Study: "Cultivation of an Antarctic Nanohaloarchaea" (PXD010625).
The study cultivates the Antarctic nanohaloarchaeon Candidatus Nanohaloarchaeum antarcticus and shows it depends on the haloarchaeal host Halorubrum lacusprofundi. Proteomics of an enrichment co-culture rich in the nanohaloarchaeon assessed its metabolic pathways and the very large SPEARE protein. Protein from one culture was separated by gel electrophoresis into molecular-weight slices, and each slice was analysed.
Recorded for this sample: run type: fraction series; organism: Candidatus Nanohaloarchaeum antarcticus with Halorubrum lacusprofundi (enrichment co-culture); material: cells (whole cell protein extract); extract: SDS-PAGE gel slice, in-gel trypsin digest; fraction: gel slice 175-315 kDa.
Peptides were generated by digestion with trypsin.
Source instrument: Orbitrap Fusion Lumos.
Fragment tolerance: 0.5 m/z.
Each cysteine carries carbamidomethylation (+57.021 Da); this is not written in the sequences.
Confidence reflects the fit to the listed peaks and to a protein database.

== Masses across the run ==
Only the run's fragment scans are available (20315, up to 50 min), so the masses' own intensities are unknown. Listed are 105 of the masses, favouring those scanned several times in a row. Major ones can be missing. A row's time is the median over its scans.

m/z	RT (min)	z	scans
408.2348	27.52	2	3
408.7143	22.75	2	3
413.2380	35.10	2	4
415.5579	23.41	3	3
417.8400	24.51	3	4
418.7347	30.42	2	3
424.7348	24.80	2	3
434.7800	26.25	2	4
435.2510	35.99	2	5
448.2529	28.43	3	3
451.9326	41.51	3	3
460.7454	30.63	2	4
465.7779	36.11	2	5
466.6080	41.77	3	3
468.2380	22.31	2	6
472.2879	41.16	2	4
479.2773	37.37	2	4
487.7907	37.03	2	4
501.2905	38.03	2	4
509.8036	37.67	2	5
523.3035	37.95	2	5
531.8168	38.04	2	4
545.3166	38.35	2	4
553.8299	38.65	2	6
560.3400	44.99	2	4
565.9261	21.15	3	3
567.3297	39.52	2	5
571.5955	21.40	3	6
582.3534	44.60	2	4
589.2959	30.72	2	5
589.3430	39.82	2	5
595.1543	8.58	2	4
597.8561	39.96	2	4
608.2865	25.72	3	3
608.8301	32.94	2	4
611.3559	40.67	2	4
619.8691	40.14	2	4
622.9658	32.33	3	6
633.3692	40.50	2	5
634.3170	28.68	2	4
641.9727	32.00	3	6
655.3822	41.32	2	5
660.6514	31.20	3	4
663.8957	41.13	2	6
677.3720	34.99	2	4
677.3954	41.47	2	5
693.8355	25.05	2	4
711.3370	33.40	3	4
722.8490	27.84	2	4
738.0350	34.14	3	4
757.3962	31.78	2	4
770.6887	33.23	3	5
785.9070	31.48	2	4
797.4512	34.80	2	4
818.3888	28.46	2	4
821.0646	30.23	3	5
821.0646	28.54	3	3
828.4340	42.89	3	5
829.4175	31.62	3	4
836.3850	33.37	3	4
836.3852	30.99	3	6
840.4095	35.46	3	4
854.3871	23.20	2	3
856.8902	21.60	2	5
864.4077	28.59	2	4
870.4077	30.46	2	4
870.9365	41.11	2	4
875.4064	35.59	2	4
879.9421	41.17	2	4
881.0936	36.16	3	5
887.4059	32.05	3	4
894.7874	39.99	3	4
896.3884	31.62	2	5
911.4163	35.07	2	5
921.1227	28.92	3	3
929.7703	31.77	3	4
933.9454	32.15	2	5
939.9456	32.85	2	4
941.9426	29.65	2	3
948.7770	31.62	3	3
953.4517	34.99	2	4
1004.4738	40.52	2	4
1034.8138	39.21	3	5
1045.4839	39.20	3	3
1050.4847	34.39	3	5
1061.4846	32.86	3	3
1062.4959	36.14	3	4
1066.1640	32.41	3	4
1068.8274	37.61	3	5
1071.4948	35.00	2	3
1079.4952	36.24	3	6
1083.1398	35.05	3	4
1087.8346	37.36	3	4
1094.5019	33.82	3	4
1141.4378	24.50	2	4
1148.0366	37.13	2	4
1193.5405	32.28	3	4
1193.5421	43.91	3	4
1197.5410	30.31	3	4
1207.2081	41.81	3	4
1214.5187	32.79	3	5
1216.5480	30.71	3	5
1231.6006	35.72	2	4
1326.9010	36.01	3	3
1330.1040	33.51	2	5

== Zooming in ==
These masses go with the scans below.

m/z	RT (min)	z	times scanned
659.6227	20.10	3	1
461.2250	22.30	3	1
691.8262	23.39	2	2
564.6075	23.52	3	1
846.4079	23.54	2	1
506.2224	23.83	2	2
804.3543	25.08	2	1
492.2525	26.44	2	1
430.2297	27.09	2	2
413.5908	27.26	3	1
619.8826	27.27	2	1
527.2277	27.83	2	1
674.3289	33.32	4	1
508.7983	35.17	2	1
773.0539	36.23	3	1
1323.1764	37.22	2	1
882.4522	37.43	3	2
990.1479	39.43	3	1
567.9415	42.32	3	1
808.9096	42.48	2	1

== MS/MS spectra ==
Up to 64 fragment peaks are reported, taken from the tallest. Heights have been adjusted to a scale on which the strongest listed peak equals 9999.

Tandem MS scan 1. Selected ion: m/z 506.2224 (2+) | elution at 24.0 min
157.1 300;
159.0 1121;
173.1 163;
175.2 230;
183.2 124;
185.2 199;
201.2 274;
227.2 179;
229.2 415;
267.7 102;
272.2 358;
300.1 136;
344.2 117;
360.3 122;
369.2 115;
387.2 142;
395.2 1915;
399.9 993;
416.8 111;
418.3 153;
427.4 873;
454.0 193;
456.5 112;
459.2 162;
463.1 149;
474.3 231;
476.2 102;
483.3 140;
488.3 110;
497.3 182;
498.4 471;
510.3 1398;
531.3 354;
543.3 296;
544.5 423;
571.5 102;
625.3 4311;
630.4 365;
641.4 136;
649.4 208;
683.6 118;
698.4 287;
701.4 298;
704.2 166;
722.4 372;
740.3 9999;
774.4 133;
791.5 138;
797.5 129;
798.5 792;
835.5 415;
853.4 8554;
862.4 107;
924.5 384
Assignments: y1 +R (175.2) | y3 +GY (395.2) | y4 +D (510.3) | y5 +D (625.3) | y6 +D (740.3) | y7 +L (853.4) | y7^2 (427.4) | y8 +A (924.5) | b2 +SA (159.0) | b3 +L (272.2) | y1-18 (157.1) | y6-18 (722.4) | y7-18 (835.5) | a5 (474.3)
Potential peptides:
1) SALDDDGYR, probability 99%

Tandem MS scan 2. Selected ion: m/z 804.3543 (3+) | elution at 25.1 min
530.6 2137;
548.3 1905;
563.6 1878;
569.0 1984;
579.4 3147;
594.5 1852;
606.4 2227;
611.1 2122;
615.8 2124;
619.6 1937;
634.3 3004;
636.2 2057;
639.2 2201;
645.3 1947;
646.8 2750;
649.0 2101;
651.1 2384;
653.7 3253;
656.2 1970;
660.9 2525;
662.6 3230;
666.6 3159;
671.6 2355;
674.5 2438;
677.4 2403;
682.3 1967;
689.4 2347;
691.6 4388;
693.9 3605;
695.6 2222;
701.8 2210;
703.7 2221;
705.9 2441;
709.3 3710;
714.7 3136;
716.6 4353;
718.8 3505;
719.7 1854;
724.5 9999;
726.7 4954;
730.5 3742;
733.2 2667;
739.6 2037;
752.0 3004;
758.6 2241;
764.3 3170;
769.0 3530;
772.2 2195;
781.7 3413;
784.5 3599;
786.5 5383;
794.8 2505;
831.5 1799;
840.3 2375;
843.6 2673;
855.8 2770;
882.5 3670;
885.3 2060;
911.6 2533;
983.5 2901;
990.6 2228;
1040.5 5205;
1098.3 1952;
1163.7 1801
Assignments: no assignments
Potential peptides: unassigned

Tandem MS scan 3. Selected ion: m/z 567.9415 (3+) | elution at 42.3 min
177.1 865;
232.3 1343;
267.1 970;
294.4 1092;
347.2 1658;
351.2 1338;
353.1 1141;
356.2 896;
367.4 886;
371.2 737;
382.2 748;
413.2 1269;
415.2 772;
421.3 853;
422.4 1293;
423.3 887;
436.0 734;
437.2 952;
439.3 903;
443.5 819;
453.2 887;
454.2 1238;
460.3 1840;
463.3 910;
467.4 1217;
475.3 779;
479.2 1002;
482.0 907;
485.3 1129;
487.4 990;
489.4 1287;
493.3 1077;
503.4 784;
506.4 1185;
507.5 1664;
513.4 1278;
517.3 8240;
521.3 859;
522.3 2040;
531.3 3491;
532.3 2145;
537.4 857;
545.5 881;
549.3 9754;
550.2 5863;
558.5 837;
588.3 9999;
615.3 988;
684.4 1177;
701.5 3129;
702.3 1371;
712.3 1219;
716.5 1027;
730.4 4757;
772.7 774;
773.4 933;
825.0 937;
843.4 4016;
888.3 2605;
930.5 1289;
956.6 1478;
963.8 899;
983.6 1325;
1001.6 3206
Assignments: no assignments
Potential peptides: unidentified

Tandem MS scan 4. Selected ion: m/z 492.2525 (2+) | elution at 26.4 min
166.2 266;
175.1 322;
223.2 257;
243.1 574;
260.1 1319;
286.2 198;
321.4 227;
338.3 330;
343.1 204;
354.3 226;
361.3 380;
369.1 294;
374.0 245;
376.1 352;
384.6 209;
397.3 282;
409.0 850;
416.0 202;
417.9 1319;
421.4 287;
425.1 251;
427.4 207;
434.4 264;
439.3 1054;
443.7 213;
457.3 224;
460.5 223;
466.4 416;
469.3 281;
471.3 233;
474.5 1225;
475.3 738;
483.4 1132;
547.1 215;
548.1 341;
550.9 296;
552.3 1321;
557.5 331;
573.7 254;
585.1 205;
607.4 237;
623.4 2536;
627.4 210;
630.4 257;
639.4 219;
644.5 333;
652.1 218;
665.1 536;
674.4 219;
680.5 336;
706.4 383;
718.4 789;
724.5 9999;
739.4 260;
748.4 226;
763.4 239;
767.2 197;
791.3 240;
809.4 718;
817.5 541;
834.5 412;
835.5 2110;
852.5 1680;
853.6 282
Assignments: y2 +YR (338.3) | y3 +T (439.3) | y4 +L (552.3) | y5 +A (623.4) | y6 +T (724.5) | y7 +Q (852.5) | b2 +MQ (260.1) | b3 +T (361.3) | b7 (809.4) | y6-18 (706.4) | y7-18 (834.5) | y7-17 (835.5) | y7-18^2 (417.9) | b2-17 (243.1) | b3-18 (343.1) | b7-18 (791.3) | precursor-18^2 (483.4) | y7 iso1 (853.6)
Potential peptides:
1) MQTALTYR, probability 99%

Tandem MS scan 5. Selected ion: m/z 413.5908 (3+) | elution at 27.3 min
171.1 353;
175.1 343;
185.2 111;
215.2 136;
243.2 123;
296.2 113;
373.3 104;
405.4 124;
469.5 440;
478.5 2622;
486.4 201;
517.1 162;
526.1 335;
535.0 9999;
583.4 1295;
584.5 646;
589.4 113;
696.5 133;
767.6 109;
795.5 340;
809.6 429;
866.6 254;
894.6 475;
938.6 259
Assignments: y1 +R (175.1) | y3 +VV (373.3) | y4 +I (486.4) | y5 +P (583.4) | y8^2 +ESR (478.5) | y9^2 +L (535.0) | b2 +AV (171.1) | b8 (866.6) | y7-17 (809.6) | y8-17 (938.6) | y8-18^2 (469.5)
Potential peptides:
1) AVLESRPIVVR, probability 99%

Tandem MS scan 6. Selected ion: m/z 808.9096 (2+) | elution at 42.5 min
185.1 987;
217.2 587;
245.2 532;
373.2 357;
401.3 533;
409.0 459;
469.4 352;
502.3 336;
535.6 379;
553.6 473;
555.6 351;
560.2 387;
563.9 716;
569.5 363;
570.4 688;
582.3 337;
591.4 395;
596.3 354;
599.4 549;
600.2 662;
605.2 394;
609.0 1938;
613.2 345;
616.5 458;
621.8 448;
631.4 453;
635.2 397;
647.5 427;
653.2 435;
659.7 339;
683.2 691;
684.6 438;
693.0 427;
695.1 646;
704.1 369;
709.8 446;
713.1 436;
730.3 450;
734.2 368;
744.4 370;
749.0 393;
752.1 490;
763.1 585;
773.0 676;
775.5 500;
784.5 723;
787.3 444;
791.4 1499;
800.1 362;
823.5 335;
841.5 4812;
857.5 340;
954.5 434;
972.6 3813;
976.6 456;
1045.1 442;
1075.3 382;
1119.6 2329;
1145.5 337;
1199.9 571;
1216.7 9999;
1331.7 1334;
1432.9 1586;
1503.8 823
Assignments: y3 +FFR (469.4) | y4 +T (570.4) | y6 +TL (784.5) | y7 +G (841.5) | y8 +M (972.6) | y9 +F (1119.6) | y10 +P (1216.7) | y10^2 (609.0) | y11 +D (1331.7) | y12 +T (1432.9) | y13 +A (1503.8) | b2 +IA (185.1) | b4 +TD (401.3) | y7-18 (823.5) | y8-18 (954.5) | a4 (373.2) | precursor-18^2 (800.1)
Potential peptides:
1) IATDPFMGTLTFFR, probability 99%

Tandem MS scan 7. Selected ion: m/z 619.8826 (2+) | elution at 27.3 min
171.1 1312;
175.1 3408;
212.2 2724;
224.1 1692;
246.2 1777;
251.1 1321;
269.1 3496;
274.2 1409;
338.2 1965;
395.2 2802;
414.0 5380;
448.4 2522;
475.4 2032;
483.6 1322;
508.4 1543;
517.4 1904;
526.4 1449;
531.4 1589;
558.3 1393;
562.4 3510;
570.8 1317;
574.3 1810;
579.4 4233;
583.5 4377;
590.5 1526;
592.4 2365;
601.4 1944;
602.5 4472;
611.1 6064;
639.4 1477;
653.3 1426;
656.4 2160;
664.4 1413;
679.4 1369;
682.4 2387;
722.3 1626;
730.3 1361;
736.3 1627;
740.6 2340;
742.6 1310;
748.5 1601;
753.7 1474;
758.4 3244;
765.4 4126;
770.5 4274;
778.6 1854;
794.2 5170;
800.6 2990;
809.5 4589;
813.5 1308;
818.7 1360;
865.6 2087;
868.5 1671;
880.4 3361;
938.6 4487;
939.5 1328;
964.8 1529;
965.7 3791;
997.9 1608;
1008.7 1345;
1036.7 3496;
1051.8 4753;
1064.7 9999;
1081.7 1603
The same neutral mass as scan 5, in a different charge state and at about the same time. Recurring here: that scan's b2, y1 and y5.
Assignments: y1 +R (175.1) | y2 +V (274.2) | y5 +PIV (583.5) | y7^2 +SR (414.0) | b2 +AV (171.1) | b6 (656.4) | b7 +P (753.7) | b9 +IV (965.7) | b10 +V (1064.7) | b4-18 (395.2) | b6-17 (639.4) | precursor-18^2 (611.1)
Potential peptides:
1) AVLESRPIVVR, probability 98%

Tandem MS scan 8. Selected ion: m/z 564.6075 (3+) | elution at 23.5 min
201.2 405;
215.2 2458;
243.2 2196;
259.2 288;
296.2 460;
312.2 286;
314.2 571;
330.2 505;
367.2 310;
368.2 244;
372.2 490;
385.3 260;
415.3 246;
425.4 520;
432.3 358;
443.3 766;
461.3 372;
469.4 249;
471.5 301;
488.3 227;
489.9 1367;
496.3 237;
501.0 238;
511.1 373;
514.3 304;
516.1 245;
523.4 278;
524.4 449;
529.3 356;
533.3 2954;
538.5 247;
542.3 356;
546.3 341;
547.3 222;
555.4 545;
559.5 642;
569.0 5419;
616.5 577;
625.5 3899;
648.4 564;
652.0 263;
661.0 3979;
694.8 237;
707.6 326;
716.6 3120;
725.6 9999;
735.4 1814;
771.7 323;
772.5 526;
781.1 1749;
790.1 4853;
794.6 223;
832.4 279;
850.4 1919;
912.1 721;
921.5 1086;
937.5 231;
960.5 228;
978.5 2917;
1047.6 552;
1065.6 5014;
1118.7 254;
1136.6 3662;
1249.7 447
Assignments: y3 +REK (432.3) | y5 +SE (648.4) | y6 +S (735.4) | y7 +D (850.4) | y8 +A (921.5) | y8^2 (461.3) | y9 +G (978.5) | y9^2 (489.9) | y10 +S (1065.6) | y10^2 (533.3) | y11 +A (1136.6) | y11^2 (569.0) | y12 +L (1249.7) | y12^2 (625.5) | y13^2 +A (661.0) | y14^2 +E (725.6) | y15^2 +E (790.1) | b2 +LE (243.2) | b3 +E (372.2) | b4 +A (443.3) | y2-17 (259.2) | y7-18 (832.4) | y9-18 (960.5) | y14-18^2 (716.6) | y15-18^2 (781.1) | a2 (215.2)
Potential peptides:
1) LEEALASGADSSEREK, probability 99%

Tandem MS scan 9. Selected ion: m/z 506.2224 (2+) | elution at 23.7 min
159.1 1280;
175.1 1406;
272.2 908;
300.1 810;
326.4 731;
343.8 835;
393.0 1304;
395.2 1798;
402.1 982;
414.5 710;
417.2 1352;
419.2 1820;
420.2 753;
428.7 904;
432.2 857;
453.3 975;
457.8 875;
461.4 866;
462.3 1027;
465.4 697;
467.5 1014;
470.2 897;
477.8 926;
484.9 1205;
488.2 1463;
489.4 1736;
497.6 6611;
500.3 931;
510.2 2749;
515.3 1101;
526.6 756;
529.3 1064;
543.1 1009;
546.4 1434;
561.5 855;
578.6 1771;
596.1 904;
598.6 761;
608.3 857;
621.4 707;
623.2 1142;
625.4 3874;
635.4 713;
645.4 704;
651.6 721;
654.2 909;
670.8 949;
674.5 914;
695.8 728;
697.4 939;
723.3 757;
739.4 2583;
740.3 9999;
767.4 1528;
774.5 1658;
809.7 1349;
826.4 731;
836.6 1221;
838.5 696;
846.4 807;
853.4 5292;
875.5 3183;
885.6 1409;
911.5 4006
Same precursor as scan 1 and at about the same time. Shared peaks include scan 1's b2, b3, y1, y3, y4, y5, y6 and y7.
Assignments: y1 +R (175.1) | y3 +GY (395.2) | y4 +D (510.2) | y5 +D (625.4) | y6 +D (740.3) | y7 +L (853.4) | b2 +SA (159.1) | b3 +L (272.2) | y6-17 (723.3) | precursor-18^2 (497.6)
Potential peptides:
1) SALDDDGYR, probability 99%

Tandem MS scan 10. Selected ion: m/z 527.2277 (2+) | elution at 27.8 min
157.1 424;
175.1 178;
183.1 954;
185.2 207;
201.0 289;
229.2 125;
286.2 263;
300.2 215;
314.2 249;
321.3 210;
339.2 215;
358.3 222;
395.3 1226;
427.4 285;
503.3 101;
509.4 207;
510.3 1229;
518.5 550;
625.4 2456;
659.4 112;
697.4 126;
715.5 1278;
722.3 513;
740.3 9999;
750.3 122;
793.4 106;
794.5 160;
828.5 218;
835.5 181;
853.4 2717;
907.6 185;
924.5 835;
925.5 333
Relative to scan 1, this peptide measures about 42.01 Da heavier. Shared peaks include that scan's y3, y4, y5, y6, y7, y7^2 and y8. Shifted by that mass: scan 1's b2 to 201.0, b3 to 314.2.
Assignments: y3 +GYR (395.3) | y4 +D (510.3) | y5 +D (625.4) | y6 +D (740.3) | y7 +L (853.4) | y7^2 (427.4) | y8 +A (924.5) | b2 +(+42.01)-SA (201.0) | b3 +L (314.2) | y1-18 (157.1) | y2-17 (321.3) | y6-18 (722.3) | y7-18 (835.5) | b2-18 (183.1) | a3 (286.2) | y8 iso1 (925.5)
Potential peptides:
1) (+42.01)-SALDDDGYR, probability 99%

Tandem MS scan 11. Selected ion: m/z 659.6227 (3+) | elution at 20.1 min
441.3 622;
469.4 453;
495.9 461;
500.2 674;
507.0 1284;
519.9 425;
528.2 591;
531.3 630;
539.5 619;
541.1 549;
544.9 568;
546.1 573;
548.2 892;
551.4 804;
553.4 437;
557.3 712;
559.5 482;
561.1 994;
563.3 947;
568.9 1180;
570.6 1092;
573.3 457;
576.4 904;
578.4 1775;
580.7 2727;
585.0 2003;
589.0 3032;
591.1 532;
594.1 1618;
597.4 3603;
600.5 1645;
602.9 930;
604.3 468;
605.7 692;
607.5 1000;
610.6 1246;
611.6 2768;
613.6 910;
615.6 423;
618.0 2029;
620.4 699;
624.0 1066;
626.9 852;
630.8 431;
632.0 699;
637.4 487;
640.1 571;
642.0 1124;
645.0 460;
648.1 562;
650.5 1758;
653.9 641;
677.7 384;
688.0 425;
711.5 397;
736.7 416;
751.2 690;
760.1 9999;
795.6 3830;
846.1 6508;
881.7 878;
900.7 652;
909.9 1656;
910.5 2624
Assignments: y5 (548.2) | y10^2 (561.1) | y13^2 +ADD (711.5) | y14^2 +P (760.1) | y15^2 +A (795.6) | y16^2 +T (846.1) | y17^2 +A (881.7) | y18^2 +G (909.9) | b13^2 (607.5)
Potential peptides:
1) GTGATAPADDEARTDRGDNS, probability 99%

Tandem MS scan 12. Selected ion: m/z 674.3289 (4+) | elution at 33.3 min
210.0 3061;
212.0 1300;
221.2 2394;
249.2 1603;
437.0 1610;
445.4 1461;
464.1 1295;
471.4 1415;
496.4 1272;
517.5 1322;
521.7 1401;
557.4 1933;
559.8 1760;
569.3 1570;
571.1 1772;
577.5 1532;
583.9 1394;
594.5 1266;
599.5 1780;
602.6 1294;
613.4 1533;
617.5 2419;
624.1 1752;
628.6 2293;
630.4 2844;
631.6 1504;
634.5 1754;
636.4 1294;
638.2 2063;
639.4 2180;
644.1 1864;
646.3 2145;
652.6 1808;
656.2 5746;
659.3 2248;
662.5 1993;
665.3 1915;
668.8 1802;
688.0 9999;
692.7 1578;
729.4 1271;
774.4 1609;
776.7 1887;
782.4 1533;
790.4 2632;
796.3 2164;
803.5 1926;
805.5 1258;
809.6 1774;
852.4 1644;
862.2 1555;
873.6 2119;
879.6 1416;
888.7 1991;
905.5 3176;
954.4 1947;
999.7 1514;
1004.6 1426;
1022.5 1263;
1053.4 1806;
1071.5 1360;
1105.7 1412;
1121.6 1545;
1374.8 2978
Assignments: y4 (496.4) | y5 +Y (659.3) | y6 +M (790.4) | y7 +D (905.5) | y8 +V (1004.6) | y9 +T (1105.7) | y11^2 +GD (639.4) | y12 +P (1374.8) | y12^2 (688.0) | b2 +TF (249.2) | b10 (1121.6) | a2 (221.2)
Potential peptides:
1) TFVGCKIEDAPTPGDTVDMYVLHK as its M+1 isotope, probability 99%

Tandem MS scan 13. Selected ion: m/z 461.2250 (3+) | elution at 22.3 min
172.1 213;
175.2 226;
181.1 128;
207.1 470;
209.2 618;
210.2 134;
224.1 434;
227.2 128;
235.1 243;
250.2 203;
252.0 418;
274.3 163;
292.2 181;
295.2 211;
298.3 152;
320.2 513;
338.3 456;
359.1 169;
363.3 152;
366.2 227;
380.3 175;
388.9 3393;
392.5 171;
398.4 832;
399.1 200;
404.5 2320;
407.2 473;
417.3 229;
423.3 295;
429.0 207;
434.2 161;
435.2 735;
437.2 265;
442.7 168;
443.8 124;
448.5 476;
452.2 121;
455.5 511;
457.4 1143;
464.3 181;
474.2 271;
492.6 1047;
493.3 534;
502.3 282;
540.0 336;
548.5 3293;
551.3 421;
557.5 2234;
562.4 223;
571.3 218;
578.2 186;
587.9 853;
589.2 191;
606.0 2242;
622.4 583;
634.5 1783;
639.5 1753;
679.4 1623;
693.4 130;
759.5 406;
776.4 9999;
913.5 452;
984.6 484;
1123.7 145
Assignments: y1 +R (175.2) | y3 +YV (437.2) | y4 +N (551.3) | y5 +A (622.4) | y6 +G (679.4) | y7 +P (776.4) | y7^2 (388.9) | y8 +H (913.5) | y8^2 (457.4) | y9 +A (984.6) | y9^2 (492.6) | y10^2 +E (557.5) | y11^2 +P (606.0) | y11^3 (404.5) | y12^2 +G (634.5) | b2 +NG (172.1) | y7-17 (759.5) | y10-18^2 (548.5) | b9-18^2 (407.2) | y11-18^3 or b4 (398.4)
Potential peptides:
1) NGPEAHPGANYVR, probability 99%

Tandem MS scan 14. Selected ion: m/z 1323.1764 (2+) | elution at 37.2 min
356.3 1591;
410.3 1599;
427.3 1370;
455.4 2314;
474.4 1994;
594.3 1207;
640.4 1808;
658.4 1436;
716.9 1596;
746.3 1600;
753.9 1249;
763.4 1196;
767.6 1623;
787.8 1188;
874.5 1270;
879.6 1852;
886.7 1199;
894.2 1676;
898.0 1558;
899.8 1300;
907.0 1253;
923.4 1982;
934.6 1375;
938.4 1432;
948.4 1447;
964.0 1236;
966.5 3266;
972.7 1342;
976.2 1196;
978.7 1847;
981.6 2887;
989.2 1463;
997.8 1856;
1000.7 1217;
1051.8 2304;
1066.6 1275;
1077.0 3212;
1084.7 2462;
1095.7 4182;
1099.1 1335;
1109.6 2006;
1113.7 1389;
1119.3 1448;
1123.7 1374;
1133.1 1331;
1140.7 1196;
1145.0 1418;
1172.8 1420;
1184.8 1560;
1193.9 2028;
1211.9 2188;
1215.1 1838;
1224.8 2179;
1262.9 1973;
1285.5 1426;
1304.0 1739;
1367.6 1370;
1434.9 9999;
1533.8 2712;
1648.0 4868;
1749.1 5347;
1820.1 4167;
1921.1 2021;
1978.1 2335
Assignments: y4 (474.4) | y8 (966.5) | y9 +E (1095.7) | y10 +E (1224.8) | y12 +IP (1434.9) | y13 +V (1533.8) | y13^2 (767.6) | y14 +N (1648.0) | y15 +T (1749.1) | y16 +A (1820.1) | y17 +T (1921.1) | y18 +G (1978.1) | b5 (455.4) | b14 (1211.9) | b12-17 (981.6) | a13 (1084.7) | y7 or b11-18 (879.6)
Potential peptides:
1) VNAGLVGGGTATNVIPEESYIEGELR, probability 98%

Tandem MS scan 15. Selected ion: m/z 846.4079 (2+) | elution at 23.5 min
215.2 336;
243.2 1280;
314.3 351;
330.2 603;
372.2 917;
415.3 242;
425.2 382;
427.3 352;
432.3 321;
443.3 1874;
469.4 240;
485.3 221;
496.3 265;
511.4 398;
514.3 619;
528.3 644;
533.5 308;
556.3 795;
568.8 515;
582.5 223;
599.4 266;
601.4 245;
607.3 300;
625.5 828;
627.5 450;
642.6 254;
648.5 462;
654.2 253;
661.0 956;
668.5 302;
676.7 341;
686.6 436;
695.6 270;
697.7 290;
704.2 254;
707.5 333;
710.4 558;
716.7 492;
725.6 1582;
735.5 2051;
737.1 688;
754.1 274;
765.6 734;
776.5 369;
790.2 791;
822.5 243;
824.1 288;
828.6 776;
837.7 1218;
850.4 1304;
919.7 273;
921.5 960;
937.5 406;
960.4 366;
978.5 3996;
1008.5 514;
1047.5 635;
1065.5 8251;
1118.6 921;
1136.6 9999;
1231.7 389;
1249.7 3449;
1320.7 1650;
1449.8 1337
The same neutral mass as scan 8, at another charge and at about the same time. The peaks in common include that scan's y9, y10, y11, y11^2, y12, y12^2, y13^2 and y14^2.
Assignments: y3 +REK (432.3) | y5 +SE (648.5) | y6 +S (735.5) | y7 +D (850.4) | y8 +A (921.5) | y9 +G (978.5) | y10 +S (1065.5) | y11 +A (1136.6) | y11^2 (568.8) | y12 +L (1249.7) | y12^2 (625.5) | y13 +A (1320.7) | y13^2 (661.0) | y14 +E (1449.8) | y14^2 (725.6) | b2 +LE (243.2) | b3 +E (372.2) | b4 +A (443.3) | b5 +L (556.3) | b6 +A (627.5) | y9-18 (960.4) | y10-18 (1047.5) | y11-18 (1118.6) | y12-18 (1231.7) | b4-18 (425.2) | a2 (215.2) | a5 (528.3) | a6 (599.4) | precursor-18^2 (837.7)
Potential peptides:
1) LEEALASGADSSEREK, probability 99%

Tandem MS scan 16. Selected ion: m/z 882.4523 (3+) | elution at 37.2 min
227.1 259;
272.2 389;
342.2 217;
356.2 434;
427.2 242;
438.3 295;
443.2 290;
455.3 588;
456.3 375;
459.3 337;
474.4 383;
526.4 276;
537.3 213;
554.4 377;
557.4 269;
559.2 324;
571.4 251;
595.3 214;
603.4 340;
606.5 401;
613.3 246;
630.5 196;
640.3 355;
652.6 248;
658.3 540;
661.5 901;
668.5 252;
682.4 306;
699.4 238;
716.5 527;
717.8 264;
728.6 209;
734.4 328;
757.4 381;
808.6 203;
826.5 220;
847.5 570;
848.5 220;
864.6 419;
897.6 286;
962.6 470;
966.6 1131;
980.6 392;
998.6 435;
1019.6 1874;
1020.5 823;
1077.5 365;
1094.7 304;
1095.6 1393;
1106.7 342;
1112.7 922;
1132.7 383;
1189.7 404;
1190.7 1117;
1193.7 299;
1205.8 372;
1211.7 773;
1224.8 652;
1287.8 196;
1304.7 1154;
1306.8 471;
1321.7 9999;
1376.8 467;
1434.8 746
The same neutral mass as scan 14, at another charge and at about the same time. Shared peaks include scan 14's b5, b14, y4, y8, y9, y10 and y12.
Assignments: y4 (474.4) | y5 +E (603.4) | y6 +I (716.5) | y8 +SY (966.6) | y9 +E (1095.6) | y10 +E (1224.8) | y11 +P (1321.7) | y11^2 (661.5) | y12 +I (1434.8) | b4 (342.2) | b5 +L (455.3) | b6 +V (554.4) | b8 +GG (668.5) | b10 +GT (826.5) | b11 +A (897.6) | b12 +T (998.6) | b13 +N (1112.7) | b14 +V (1211.7) | b14^2 (606.5) | y6-17 (699.4) | y11-17 (1304.7) | b5-17 (438.3) | b10-18 (808.6) | b13-18 (1094.7) | b14-18 (1193.7) | b15-18 (1306.8) | a6 (526.4)
Potential peptides:
1) VNAGLVGGGTATNVIPEESYIEGELR, probability 99%

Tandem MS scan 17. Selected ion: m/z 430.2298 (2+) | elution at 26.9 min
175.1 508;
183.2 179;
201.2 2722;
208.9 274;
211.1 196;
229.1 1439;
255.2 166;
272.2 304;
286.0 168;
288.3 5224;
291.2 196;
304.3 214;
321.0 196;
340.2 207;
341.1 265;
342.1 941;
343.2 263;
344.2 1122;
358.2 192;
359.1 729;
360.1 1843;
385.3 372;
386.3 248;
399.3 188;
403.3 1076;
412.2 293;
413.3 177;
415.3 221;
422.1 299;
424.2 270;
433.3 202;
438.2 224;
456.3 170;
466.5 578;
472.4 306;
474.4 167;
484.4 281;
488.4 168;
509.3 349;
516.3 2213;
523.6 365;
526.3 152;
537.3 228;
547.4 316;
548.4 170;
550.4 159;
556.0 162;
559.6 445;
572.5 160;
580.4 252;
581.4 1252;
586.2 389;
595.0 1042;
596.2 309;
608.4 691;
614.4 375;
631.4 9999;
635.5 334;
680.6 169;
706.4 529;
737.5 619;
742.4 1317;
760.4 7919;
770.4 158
Assignments: y1 +R (175.1) | y2 +L (288.3) | y3 +D (403.3) | y4 +I (516.3) | y5 +D (631.4) | y6 +E (760.4) | b2 +VE (229.1) | b3 +D (344.2) | y3-18 (385.3) | y5-17 (614.4) | y6-18 (742.4) | a2 (201.2)
Potential peptides:
1) VEDIDLR, probability 95%

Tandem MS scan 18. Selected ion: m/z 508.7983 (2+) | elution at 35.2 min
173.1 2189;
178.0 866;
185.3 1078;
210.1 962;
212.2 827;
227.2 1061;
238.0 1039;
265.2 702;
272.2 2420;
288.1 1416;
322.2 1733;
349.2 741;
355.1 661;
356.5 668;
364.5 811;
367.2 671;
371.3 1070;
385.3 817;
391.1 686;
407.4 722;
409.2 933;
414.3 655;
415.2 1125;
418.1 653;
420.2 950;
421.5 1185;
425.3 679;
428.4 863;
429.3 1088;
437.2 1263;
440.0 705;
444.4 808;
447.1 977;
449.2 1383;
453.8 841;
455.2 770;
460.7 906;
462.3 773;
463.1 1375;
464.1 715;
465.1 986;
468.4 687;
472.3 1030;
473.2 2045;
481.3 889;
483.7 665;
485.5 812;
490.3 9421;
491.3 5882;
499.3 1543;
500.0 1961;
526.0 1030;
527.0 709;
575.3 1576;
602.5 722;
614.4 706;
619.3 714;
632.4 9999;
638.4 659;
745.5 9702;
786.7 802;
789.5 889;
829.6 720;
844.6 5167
Assignments: y4 (575.3) | y5 +G (632.4) | y6 +L (745.5) | y7 +V (844.6) | b2 +TA (173.1) | b3 +V (272.2) | b4 +L (385.3) | y5-18 (614.4) | b4-18 (367.2) | b5-17 (425.3) | y2 or y4^2 (288.1) | precursor-18^2 (500.0)
Potential peptides:
1) TAVLGTWLR, probability 99%

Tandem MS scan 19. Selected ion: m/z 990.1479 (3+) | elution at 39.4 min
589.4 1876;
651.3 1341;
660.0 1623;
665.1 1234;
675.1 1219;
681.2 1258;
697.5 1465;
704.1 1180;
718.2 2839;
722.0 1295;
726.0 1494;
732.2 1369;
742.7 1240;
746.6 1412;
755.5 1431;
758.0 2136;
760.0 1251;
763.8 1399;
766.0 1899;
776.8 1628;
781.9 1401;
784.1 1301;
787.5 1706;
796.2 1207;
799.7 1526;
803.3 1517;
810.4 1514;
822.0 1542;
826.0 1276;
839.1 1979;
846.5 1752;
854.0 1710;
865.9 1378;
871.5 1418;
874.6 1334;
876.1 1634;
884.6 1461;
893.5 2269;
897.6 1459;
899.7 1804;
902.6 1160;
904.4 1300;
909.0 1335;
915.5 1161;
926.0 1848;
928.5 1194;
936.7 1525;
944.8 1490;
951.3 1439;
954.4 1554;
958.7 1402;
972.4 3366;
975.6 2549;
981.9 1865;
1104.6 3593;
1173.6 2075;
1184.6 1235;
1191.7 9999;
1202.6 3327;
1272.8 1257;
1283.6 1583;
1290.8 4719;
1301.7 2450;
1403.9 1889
Assignments: y5 (589.4) | y7 +QE (846.5) | y8 +E (975.6) | y9 +E (1104.6) | y10 +S (1191.7) | y11 +V (1290.8) | y12 +L (1403.9) | b11 (1202.6) | b12 +V (1301.7) | y10-18 (1173.6) | b11-18 (1184.6) | b12-18 (1283.6)
Potential peptides:
1) VLTETNDQGDEVYTLVSEEQESILTR, probability 90%

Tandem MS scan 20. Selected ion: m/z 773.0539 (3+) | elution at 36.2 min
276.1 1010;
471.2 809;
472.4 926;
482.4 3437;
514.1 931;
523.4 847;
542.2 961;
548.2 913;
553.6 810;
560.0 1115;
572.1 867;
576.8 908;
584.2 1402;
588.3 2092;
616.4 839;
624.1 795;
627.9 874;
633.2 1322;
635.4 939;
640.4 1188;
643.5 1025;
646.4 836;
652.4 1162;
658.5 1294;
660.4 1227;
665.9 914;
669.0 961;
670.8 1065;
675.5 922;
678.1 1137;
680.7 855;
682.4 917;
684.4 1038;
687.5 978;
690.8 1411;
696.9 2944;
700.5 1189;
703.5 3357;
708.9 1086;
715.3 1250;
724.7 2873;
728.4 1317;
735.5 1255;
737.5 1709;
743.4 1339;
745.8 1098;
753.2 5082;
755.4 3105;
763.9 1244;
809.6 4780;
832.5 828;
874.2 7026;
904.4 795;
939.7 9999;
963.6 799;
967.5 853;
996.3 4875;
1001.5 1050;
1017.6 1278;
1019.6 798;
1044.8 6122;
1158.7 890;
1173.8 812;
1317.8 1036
Assignments: y2 +TR (276.1) | y6 (660.4) | y8 +FR (963.6) | y8^2 (482.4) | y10^2 +PD (588.3) | y12^2 +TE (703.5) | y13^2 +V (753.2) | y14^2 +I (809.6) | y15^2 +E (874.2) | y16^2 +M (939.7) | y17^2 +L (996.3) | y18^2 +P (1044.8) | y18^3 (696.9) | b11^2 (572.1) | b13^2 +PD (678.1) | b7-18 (682.4) | b13-18^2 (669.0)
Potential peptides:
1) AGTPLMEIVTEPDFRSPAETR, probability 99%

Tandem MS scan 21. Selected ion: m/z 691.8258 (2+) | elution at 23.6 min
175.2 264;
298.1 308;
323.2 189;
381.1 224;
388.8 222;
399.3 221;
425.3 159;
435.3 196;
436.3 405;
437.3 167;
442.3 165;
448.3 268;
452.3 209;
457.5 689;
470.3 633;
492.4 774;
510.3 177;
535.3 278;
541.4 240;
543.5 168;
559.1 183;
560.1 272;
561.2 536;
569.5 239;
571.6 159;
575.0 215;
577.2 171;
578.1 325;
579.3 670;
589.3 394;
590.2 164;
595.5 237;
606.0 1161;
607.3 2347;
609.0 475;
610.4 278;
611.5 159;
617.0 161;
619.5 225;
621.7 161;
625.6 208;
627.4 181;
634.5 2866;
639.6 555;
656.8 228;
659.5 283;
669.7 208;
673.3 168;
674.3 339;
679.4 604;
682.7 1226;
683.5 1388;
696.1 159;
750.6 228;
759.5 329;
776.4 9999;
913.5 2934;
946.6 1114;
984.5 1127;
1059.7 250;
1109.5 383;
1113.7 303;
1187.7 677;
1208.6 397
Relative to scan 13, the neutral mass is about 0.98 Da heavier. Recurring here: scan 13's y6, y7, y7^2, y8, y8^2, y9, y11^2 and y12^2.
Assignments: y1 +R (175.2) | y6 (679.4) | y7 +P (776.4) | y7^2 (388.8) | y8 +H (913.5) | y8^2 (457.5) | y9 +A (984.5) | y10 +E (1113.7) | y11^2 +P (606.0) | y12^2 +G (634.5) | b4 (399.3) | b5 +A (470.3) | b6 +H (607.3) | b10 (946.6) | b11 +Y (1109.5) | b12 +V (1208.6) | y7-17 (759.5) | b5-18 (452.3) | b6-18 (589.3) | a6 (579.3) | precursor-18^2 (682.7) | b6-18 iso1 (590.2)
Potential peptides:
1) N(+0.98)GPEAHPGANYVR, probability 98%

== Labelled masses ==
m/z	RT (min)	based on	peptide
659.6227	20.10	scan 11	GTGATAPADDEARTDRGDNS
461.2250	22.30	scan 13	NGPEAHPGANYVR
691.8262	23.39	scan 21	N(+0.98)GPEAHPGANYVR
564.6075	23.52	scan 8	LEEALASGADSSEREK
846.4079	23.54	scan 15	LEEALASGADSSEREK
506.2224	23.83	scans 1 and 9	SALDDDGYR
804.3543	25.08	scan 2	not assigned
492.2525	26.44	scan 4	MQTALTYR
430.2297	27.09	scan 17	VEDIDLR
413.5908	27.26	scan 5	AVLESRPIVVR
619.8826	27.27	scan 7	AVLESRPIVVR
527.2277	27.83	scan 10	(+42.01)-SALDDDGYR
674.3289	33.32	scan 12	TFVGCKIEDAPTPGDTVDMYVLHK as its M+1 isotope
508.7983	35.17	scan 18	TAVLGTWLR
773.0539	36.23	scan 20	AGTPLMEIVTEPDFRSPAETR
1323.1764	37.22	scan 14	VNAGLVGGGTATNVIPEESYIEGELR
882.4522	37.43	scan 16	VNAGLVGGGTATNVIPEESYIEGELR
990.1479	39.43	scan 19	VLTETNDQGDEVYTLVSEEQESILTR
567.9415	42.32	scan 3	not assigned
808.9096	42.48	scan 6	IATDPFMGTLTFFR